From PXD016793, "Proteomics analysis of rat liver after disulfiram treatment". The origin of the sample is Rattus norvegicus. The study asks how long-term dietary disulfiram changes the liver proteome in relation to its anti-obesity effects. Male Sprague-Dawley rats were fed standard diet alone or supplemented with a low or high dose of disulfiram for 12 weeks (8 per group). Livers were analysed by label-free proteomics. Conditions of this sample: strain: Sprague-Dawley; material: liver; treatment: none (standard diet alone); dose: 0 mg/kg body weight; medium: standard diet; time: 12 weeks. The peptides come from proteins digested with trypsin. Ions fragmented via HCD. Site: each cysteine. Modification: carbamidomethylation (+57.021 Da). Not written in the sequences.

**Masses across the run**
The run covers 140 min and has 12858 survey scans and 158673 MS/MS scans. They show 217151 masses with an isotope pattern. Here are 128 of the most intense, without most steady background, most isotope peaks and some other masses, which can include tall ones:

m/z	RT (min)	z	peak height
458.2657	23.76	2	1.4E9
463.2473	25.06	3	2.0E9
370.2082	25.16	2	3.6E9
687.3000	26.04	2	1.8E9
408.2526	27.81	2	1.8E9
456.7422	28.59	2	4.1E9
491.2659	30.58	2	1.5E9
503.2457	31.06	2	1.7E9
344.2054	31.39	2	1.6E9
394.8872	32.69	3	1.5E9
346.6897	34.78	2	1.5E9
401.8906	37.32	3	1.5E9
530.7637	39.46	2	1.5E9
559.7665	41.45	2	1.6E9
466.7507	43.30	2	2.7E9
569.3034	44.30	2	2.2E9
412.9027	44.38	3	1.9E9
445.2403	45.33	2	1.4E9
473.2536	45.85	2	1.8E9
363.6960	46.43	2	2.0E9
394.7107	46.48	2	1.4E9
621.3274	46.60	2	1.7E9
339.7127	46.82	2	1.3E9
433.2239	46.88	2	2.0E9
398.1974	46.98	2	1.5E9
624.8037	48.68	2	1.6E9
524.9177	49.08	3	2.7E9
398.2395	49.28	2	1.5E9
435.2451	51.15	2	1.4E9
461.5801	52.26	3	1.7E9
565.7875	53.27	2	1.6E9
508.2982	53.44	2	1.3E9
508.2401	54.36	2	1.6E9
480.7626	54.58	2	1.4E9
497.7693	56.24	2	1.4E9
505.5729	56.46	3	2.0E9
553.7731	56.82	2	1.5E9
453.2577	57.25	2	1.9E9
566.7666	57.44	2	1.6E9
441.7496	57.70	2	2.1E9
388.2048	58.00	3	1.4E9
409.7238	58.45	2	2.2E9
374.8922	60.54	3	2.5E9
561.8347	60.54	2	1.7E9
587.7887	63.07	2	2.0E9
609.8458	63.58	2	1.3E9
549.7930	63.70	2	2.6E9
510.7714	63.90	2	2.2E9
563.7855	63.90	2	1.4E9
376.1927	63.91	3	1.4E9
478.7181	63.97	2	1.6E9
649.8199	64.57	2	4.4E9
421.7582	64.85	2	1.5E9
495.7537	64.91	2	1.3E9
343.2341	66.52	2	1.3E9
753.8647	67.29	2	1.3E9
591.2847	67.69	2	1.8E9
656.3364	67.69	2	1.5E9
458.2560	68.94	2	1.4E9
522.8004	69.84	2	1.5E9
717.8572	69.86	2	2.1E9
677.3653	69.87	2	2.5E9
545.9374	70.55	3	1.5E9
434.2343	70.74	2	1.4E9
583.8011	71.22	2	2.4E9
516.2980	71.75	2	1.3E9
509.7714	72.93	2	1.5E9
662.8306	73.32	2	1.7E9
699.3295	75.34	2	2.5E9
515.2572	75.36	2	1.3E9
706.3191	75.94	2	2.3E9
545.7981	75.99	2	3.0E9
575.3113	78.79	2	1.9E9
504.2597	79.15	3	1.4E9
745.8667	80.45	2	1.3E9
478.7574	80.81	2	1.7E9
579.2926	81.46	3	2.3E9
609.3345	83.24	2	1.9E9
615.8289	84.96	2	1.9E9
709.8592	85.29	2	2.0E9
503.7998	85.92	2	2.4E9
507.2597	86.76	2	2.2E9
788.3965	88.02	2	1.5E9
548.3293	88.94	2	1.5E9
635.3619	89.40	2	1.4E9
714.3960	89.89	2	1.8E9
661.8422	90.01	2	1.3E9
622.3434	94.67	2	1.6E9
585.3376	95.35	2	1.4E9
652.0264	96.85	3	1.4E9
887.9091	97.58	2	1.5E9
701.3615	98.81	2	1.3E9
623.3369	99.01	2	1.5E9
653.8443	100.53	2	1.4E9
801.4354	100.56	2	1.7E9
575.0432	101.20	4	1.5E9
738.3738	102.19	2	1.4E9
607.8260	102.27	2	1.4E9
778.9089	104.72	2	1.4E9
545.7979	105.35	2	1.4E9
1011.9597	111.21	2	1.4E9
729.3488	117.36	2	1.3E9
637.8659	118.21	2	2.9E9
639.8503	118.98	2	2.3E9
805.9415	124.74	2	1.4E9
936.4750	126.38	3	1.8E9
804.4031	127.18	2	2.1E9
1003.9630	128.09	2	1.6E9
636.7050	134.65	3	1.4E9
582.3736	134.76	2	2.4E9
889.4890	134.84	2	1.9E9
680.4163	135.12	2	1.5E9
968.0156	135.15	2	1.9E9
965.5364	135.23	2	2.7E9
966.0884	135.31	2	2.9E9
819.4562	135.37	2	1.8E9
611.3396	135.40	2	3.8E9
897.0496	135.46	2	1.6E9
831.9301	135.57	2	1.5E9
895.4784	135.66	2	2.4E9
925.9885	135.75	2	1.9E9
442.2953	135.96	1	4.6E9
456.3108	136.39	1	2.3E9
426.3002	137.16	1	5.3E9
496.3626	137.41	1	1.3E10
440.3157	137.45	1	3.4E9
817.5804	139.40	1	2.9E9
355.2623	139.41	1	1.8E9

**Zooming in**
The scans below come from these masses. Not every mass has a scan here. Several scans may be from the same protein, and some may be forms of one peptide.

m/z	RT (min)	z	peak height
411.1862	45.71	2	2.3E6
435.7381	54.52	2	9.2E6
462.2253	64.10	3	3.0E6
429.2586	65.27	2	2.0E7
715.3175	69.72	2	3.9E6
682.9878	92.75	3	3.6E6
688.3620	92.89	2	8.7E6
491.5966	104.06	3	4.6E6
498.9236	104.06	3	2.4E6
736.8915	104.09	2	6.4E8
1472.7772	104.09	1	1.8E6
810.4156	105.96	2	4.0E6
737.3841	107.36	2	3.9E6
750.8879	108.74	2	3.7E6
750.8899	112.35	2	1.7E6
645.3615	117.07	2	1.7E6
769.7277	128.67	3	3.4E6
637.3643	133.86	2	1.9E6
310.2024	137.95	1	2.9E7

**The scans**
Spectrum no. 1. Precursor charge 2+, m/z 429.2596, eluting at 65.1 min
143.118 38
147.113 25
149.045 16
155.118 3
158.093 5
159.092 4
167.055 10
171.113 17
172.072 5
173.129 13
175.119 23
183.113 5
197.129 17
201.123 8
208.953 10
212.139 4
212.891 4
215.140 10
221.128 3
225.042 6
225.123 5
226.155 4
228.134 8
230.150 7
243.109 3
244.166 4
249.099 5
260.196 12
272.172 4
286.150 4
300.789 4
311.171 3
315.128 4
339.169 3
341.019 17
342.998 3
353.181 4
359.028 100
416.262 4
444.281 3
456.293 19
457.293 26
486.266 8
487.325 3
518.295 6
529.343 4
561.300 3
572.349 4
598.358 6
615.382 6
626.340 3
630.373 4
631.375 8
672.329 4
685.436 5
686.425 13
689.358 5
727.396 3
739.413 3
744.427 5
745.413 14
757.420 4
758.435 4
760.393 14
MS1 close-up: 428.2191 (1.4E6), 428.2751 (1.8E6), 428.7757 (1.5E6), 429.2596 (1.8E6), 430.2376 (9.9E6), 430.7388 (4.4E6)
Peak assignments: none
Putative peptide: no confident match

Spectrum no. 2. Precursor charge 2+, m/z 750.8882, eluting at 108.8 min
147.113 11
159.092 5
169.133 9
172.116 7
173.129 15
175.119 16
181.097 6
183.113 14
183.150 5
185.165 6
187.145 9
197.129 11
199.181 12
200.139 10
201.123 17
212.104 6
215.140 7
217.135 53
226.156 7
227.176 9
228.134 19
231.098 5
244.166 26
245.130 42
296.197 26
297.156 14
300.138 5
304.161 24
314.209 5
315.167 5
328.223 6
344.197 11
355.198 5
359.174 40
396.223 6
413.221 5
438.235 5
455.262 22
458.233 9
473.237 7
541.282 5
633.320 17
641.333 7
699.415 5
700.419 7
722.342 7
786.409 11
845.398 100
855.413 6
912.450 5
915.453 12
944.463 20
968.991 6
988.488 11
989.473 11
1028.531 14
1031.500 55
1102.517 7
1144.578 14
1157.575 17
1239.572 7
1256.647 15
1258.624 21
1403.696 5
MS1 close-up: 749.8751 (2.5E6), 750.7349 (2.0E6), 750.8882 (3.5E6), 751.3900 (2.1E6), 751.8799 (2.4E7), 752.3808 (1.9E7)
Peak assignments:
mz,ion
175.119,y1
217.135,a2
245.130,b2
344.197,b3
396.223,int NLPA
458.233,y4
473.237,b4
786.409,y7
912.450,b8-H2O
915.453,y8
1028.531,y9
1157.575,y10
1256.647,y11
1403.696,y12
Putative peptide: PFVELETNLPAS(fo)R, 0.85

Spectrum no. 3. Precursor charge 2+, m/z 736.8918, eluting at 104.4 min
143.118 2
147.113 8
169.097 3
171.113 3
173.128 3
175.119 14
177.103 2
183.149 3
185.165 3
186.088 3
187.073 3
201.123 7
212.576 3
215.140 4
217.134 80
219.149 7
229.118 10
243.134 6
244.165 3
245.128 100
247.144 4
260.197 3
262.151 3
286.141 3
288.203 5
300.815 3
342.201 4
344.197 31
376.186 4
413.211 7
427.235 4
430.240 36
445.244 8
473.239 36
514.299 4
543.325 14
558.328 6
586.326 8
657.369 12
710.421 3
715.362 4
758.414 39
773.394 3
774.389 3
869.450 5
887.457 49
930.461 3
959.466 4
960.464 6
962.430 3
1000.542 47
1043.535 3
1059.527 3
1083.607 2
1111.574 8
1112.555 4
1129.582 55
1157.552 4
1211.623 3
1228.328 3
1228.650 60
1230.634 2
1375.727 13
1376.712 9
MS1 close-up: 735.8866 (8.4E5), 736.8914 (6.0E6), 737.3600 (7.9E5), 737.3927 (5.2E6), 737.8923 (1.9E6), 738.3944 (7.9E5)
Against scan 2, the neutral mass is about 27.99 Da lighter. The peaks in common include that scan's b2, b3, b4 and y1. Moved by the same mass: that scan's y4 to 430.240, y7 to 758.414, y8 to 887.457, y9 to 1000.542, y10 to 1129.582.
Peak assignments:
mz,ion
169.097,int PA
175.119,y1
201.123,int VE-CO
215.140,int EL-CO
217.134,a2
219.149,int FV-CO
229.118,int VE
243.134,int EL
245.128,b2
247.144,int FV
262.151,y2
342.201,int VEL
344.197,b3
376.186,int FVE
413.211,y4-NH3
430.240,y4
445.244,a4
473.239,b4
543.325,y5
558.328,a5
586.326,b5
657.369,y6
715.362,b6
758.414,y7
869.450,y8-H2O
887.457,y8
930.461,b8
1000.542,y9
1043.535,b9
1111.574,y10-H2O
1112.555,y10-NH3
1129.582,y10
1211.623,b11
1228.650,y11
1375.727,y12
Putative peptide: PFVELETNLPASR, 0.99

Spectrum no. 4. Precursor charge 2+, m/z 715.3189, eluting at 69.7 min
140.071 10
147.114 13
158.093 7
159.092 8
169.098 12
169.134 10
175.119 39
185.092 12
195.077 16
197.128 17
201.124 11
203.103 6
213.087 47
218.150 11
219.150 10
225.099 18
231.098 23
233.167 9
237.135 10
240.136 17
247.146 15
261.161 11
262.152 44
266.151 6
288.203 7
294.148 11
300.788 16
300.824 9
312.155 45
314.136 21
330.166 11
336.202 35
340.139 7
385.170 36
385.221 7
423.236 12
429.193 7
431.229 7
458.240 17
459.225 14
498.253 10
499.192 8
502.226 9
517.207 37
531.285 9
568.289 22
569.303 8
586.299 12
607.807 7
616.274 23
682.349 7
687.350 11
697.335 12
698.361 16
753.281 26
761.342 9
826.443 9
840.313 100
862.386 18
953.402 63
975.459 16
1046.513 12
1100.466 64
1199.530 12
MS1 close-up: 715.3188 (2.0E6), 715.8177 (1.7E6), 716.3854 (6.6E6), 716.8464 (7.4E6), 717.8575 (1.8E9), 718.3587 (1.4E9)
Peak assignments:
mz,ion
158.093,y1-NH3
175.119,y1
201.124,int TV
203.103,a2
213.087,b2-H2O
219.150,int VF-CO
231.098,b2
233.167,int FL-CO
247.146,int VF
261.161,int FL
262.152,y2
312.155,b3-H2O
330.166,b3
459.225,b4-H2O
753.281,y6
840.313,y7
953.402,y8
1100.466,y9
1199.530,y10
Putative peptide: ETVFLSCSEDSR, 0.99
Likely co-fragmented peptide: TDPAALTDDEINR, charge 2, m/z 715.84; its peaks: b3 314.136, b4 385.170, y4 531.285, y6 761.342, y7 862.386, y9 1046.513

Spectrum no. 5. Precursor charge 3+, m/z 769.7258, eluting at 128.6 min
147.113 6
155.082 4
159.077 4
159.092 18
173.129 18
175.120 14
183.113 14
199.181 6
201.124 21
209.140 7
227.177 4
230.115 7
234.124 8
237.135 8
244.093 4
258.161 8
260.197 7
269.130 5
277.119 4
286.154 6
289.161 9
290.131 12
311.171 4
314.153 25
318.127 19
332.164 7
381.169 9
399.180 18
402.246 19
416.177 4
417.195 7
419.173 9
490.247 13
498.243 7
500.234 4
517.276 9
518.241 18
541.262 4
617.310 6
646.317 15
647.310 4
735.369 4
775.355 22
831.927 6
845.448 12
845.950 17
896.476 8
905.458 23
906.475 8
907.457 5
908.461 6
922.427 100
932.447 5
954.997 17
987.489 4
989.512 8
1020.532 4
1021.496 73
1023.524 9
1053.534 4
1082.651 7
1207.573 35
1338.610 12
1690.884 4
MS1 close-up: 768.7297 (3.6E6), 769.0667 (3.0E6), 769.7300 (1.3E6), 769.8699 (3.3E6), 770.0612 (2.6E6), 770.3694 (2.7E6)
Peak assignments:
mz,ion
175.120,y1
234.124,a2
314.153,b5-H2O++
381.169,b3-H2O
399.180,b3
498.243,b4
646.317,b10++
831.927,y14++
905.458,y15++
932.447,b16++
954.997,y16++
1023.524,y17++
Putative peptide: NFHVFYQLLEGGEEEALRR, 0.90
Likely co-fragmented peptide: VTMWVFEEDIGGR, charge 2, m/z 769.87; its peaks: b2 201.124, y3 289.161, b3 332.164, y4 402.246, y5 517.276, b4 518.241, b5 617.310, y7 775.355, y8 922.427, y9 1021.496, y10 1207.573, y11 1338.610

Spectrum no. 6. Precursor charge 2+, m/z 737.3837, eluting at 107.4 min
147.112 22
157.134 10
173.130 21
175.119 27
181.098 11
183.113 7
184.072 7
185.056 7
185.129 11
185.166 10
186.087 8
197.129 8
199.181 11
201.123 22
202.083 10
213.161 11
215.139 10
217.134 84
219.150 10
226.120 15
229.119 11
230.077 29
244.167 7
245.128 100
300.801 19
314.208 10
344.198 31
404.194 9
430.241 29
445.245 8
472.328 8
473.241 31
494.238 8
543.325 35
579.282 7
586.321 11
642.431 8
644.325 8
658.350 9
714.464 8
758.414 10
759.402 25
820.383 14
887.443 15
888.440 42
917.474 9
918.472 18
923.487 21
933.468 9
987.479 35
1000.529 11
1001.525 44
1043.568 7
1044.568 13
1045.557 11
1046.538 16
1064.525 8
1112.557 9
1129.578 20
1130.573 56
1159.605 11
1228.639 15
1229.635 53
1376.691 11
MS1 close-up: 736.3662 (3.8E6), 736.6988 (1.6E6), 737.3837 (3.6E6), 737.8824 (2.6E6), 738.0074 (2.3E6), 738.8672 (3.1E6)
Relative to scan 3, the neutral mass is about 0.98 Da heavier. The peaks in common include scan 3's b2, b3, b4, b5, y1, y4 and y5. Shifted by that mass: scan 3's y6 to 658.350, y7 to 759.402, y8 to 888.440, y9 to 1001.525, y10 to 1130.573.
Peak assignments:
mz,ion
175.119,y1
201.123,int VE-CO
217.134,a2
229.119,int VE
245.128,b2
344.198,b3
430.241,y4
445.245,a4
473.241,b4
543.325,y5
586.321,b5
658.350,y6
759.402,y7
888.440,y8
1001.525,y9
1112.557,y10-H2O
1130.573,y10
1229.635,y11
1376.691,y12
Putative peptide: PFVELETN(deam)LPASR, 0.99

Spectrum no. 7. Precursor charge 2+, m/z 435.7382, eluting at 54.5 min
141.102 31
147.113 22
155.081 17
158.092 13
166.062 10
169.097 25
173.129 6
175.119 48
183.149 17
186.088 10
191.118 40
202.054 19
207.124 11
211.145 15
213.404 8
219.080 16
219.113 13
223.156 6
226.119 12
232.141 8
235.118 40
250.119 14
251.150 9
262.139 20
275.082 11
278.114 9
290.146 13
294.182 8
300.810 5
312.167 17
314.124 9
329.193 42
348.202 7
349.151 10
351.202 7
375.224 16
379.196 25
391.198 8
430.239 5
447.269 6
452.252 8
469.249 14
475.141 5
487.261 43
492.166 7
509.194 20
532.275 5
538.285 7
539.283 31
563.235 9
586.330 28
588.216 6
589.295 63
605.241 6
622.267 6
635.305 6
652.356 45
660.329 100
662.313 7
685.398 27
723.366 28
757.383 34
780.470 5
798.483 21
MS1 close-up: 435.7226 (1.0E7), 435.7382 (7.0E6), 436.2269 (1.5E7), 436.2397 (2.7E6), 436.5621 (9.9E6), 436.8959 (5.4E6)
Peak assignments:
mz,ion
158.092,y1-NH3
175.119,y1
183.149,a2
211.145,b2
226.119,int PAG
290.146,y2
379.196,y7++
532.275,y4
589.295,y5
660.329,y6
757.383,y7
Putative peptide: IPAGLEN(deam)R, 0.99

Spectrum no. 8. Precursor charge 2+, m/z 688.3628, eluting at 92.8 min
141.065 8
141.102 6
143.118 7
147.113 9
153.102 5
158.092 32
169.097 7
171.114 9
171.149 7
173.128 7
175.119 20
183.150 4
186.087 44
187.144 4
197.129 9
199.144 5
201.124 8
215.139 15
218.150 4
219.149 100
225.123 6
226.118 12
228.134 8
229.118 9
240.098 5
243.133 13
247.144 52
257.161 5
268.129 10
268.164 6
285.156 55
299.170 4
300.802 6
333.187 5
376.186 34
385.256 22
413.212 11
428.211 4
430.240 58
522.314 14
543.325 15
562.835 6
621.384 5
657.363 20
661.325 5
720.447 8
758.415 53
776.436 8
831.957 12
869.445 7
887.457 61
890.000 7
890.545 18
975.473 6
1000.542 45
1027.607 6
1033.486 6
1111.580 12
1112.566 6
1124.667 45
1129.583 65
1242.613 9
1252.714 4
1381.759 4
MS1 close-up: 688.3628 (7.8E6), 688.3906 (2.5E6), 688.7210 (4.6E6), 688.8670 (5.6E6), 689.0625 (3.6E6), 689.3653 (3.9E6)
Against scan 3, the neutral mass is about 97.06 Da lighter. The peaks in common include scan 3's y1, y4, y5, y6, y7, y8, y9 and y10. Shifted by that mass: scan 3's b3 to 247.144 (b2 here), b4 to 376.186 (b3 here).
Peak assignments:
mz,ion
141.102,int PA-CO
158.092,y1-NH3
169.097,int PA
175.119,y1
201.124,int VE-CO
215.139,int EL-CO
219.149,a2
225.123,int EL-H2O
228.134,int NL
229.118,int VE
243.133,int EL
247.144,b2
333.187,y3
376.186,b3
413.212,y4-NH3
430.240,y4
543.325,y5
657.363,y6
758.415,y7
869.445,y8-H2O
887.457,y8
1000.542,y9
1111.580,y10-H2O
1112.566,y10-NH3
1129.583,y10
Putative peptide: FVELETNLPASR, 0.99

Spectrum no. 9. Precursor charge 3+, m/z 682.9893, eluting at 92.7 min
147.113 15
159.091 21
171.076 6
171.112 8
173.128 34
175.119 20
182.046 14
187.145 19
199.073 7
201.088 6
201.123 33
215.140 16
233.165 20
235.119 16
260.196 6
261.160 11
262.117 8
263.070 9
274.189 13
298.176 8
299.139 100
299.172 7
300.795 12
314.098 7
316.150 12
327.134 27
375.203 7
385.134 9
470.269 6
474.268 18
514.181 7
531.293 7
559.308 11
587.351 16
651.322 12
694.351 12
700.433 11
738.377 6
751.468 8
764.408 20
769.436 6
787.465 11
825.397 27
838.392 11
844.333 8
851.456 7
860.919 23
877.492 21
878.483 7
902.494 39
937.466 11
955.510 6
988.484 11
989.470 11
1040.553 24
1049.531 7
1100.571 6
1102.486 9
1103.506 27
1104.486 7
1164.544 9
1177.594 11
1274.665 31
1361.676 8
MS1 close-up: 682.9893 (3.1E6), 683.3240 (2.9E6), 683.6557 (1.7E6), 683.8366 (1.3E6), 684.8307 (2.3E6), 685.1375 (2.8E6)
Peak assignments:
mz,ion
175.119,y1
299.139,a2
327.134,b2
651.322,y5
764.408,y6
825.397,y14++
860.919,y15++
877.492,y7
1040.553,y8
1177.594,y9
1274.665,y10
1361.676,y11
Putative peptide: YYAGACSPHYILNTNFR, 0.99

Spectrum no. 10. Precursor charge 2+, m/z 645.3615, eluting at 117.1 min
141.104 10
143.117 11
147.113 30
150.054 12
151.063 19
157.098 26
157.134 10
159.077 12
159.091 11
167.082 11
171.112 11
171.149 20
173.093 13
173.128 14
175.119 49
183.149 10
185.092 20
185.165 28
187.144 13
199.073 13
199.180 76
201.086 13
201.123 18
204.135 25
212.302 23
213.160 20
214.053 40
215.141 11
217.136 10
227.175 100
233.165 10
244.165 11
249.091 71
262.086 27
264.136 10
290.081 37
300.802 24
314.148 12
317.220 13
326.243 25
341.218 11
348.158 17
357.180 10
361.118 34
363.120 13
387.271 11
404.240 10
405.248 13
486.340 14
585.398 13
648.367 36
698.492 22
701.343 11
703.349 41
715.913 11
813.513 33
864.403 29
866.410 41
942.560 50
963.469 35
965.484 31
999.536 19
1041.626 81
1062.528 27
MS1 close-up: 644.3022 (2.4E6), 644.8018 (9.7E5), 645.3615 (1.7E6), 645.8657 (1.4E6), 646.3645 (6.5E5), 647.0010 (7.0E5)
Peak assignments:
mz,ion
175.119,y1
185.092,b2-CH4SO
249.091,b2
348.158,b3
387.271,y3
486.340,y4
698.492,y6
813.513,y7
942.560,y8
1041.626,y9
Putative peptide: TM(ox)VEDLVVLVR, 0.99

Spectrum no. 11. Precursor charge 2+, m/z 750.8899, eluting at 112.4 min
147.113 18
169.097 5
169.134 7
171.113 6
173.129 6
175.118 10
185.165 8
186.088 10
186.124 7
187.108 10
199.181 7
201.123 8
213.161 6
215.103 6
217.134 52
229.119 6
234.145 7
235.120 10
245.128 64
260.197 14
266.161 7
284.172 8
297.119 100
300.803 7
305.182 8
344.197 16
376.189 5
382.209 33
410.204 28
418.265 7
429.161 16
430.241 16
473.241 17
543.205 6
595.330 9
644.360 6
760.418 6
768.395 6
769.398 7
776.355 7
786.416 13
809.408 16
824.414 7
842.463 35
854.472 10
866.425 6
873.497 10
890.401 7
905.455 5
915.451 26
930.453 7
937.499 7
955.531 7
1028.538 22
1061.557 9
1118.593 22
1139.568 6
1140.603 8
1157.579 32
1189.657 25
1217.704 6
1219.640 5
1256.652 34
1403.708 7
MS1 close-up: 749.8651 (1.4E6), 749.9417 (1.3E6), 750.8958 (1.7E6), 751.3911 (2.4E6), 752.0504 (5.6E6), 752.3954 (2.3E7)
The same precursor as scan 2, but 4 min later. A modification may sit on another residue here, which would move the fragments between the two sites. Recurring here: scan 2's b4, y1, y7, y8, y9, y10, y11 and y12.
Peak assignments:
mz,ion
175.118,y1
217.134,a2
245.128,b2
344.197,b3
376.189,int FVE
430.241,y4
473.241,b4
768.395,y7-H2O
786.416,y7
915.451,y8
1028.538,y9
1139.568,y10-H2O
1157.579,y10
1256.652,y11
1403.708,y12
Putative peptide: PFVELET(fo)NLPASR, 0.75; alternatively PFVELETNLPAS(fo)R, 0.05
The fragments leave the site open.

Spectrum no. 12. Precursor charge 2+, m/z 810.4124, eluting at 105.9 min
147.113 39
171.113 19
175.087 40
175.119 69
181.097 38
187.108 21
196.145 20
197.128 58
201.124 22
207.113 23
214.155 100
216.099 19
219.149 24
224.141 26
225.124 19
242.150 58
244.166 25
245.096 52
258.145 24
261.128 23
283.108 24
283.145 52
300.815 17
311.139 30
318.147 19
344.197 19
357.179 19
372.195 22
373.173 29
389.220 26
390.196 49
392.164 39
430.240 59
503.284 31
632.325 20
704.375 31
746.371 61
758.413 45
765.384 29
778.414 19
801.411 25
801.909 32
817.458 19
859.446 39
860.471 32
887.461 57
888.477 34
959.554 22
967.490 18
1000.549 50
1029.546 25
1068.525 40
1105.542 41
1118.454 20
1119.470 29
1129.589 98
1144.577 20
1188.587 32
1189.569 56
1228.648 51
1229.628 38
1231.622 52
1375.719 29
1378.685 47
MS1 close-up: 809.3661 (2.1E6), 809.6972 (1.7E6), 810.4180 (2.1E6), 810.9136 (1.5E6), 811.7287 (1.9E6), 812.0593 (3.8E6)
Compared with scan 3, the neutral mass is about 147.04 Da heavier. Shared peaks include that scan's y1, y4, y7, y8, y9, y10, y11 and y12. Moved by the same mass: scan 3's b2 to 392.164 (b3 here).
Peak assignments:
mz,ion
175.119,y1
181.097,b2-CH4SO
245.096,b2
344.197,int PFV
392.164,b3
430.240,y4
758.413,y7
778.414,prec-CH4SO++
801.411,prec-H2O++
801.909,prec-NH3++
887.461,y8
1000.549,y9
1129.589,y10
1228.648,y11
1375.719,y12
Putative peptide: M(ox)PFVELETNLPASR, 0.99

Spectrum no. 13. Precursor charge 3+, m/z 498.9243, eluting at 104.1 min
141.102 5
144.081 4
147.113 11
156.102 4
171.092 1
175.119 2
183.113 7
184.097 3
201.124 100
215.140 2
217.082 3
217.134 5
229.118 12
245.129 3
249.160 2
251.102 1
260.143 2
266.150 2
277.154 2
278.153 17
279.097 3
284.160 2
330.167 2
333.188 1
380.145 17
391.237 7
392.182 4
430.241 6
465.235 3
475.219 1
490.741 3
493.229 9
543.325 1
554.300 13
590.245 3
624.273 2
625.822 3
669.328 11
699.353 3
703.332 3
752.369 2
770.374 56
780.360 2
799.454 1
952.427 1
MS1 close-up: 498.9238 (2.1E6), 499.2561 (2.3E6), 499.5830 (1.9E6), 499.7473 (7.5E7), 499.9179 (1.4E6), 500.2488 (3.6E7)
Peak assignments:
mz,ion
175.119,y1
217.134,a2
245.129,b2
333.188,y3
430.241,y4
543.325,y5
625.822,y11++
699.353,y12++
Putative peptide: PFVELETNLPASR + a sodium ion in place of a proton (+21.982 Da) (site open), 0.40

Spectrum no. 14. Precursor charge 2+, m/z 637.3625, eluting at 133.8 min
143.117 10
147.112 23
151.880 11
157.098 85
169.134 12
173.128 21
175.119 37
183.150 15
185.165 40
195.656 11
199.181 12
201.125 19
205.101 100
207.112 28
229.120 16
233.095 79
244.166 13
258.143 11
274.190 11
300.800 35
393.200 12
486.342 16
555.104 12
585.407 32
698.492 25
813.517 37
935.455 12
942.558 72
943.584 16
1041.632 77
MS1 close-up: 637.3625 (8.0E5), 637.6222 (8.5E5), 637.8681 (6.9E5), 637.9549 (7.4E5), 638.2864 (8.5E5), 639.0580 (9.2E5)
Against scan 10, this peptide measures about 16.00 Da lighter. Shared peaks include scan 10's y1, y4, y6, y7, y8 and y9. Moved by the same mass: that scan's b2 to 233.095.
Peak assignments:
mz,ion
175.119,y1
201.125,int VE-CO
205.101,a2
229.120,int VE
233.095,b2
274.190,y2
486.342,y4
585.407,y5
698.492,y6
813.517,y7
942.558,y8
1041.632,y9
Putative peptide: TMVEDLVVLVR, 0.99

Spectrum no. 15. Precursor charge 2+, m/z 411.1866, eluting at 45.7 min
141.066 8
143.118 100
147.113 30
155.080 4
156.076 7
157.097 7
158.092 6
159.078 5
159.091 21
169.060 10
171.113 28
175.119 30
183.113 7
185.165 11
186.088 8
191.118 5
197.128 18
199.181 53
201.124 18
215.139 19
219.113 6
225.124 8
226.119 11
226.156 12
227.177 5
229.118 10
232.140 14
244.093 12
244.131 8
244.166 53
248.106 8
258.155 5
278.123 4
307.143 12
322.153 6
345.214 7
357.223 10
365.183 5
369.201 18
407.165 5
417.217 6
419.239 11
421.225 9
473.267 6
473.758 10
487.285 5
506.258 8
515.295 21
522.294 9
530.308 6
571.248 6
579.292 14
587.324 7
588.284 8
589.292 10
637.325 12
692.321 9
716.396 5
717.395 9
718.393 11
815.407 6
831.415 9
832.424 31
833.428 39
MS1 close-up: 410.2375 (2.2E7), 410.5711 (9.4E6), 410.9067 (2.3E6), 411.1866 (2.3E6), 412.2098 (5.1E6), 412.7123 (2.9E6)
Peak assignments: none
Putative peptide: no confident match

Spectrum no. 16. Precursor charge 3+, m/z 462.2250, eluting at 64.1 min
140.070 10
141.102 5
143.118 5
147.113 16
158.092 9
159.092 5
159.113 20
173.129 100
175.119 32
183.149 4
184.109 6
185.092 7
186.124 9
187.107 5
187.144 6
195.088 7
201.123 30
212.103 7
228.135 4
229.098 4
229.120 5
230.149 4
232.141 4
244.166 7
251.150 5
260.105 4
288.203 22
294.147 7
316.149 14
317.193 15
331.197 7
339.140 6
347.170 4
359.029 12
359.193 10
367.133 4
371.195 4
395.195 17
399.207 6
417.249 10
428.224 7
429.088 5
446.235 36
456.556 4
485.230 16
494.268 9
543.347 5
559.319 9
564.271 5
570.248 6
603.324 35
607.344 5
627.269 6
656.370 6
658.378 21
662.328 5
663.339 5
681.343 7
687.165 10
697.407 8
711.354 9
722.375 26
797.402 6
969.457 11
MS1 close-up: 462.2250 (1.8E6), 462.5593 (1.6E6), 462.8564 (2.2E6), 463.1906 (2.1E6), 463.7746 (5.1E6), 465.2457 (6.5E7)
Peak assignments:
mz,ion
158.092,y1-NH3
159.092,W immonium
175.119,y1
212.103,b2-H2O
288.203,y2
367.133,int GDGH
399.207,y6++
417.249,y3
456.556,prec-NH3+++
485.230,y8++
570.248,b6-H2O
603.324,y4
627.269,b7-H2O
722.375,y5-H2O
797.402,y6
969.457,y8
Putative peptide: QTSVGDGHWELR, 0.99

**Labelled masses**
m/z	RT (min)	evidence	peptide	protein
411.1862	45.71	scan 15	unlabelled	-
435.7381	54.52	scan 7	IPAGLEN(deam)R	Ddt
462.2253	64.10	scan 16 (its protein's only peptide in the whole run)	QTSVGDGHWELR	Dgat1 (rests on one peptide)
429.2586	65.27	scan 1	unlabelled	-
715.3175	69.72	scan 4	ETVFLSCSEDSR	Wdr77
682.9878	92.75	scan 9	YYAGACSPHYILNTNFR	C8b
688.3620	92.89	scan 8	FVELETNLPASR	Ddt
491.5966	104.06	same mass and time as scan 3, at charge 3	PFVELETNLPASR	Ddt
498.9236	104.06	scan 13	PFVELETNLPASR + a sodium ion in place of a proton (+21.982 Da) (site open) (only a guess)	Ddt, if the peptide is right
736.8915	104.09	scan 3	PFVELETNLPASR	Ddt
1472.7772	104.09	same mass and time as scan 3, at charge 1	PFVELETNLPASR	Ddt
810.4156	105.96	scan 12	M(ox)PFVELETNLPASR	Ddt
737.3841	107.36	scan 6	PFVELETN(deam)LPASR	Ddt
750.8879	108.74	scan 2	PFVELETNLPAS(fo)R	Ddt
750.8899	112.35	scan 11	PFVELET(fo)NLPASR (uncertain)	Ddt, if the peptide is right
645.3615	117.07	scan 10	TM(ox)VEDLVVLVR	C8b
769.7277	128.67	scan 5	NFHVFYQLLEGGEEEALRR	Myo1c
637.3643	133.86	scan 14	TMVEDLVVLVR	C8b
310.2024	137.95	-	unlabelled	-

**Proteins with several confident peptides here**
- Scans 2, 3, 6, 7, 8 and 12: 4 peptides of D-dopachrome decarboxylase (Ddt, P80254). These scans cover residues 1-22 of its 118 residues. Scans 11 and 13 may belong here too.
- Scans 9, 10 and 14: 2 peptides of Complement component C8 beta chain (C8b, P55314). These scans cover residues 194-210 and 417-427 of its 589 residues.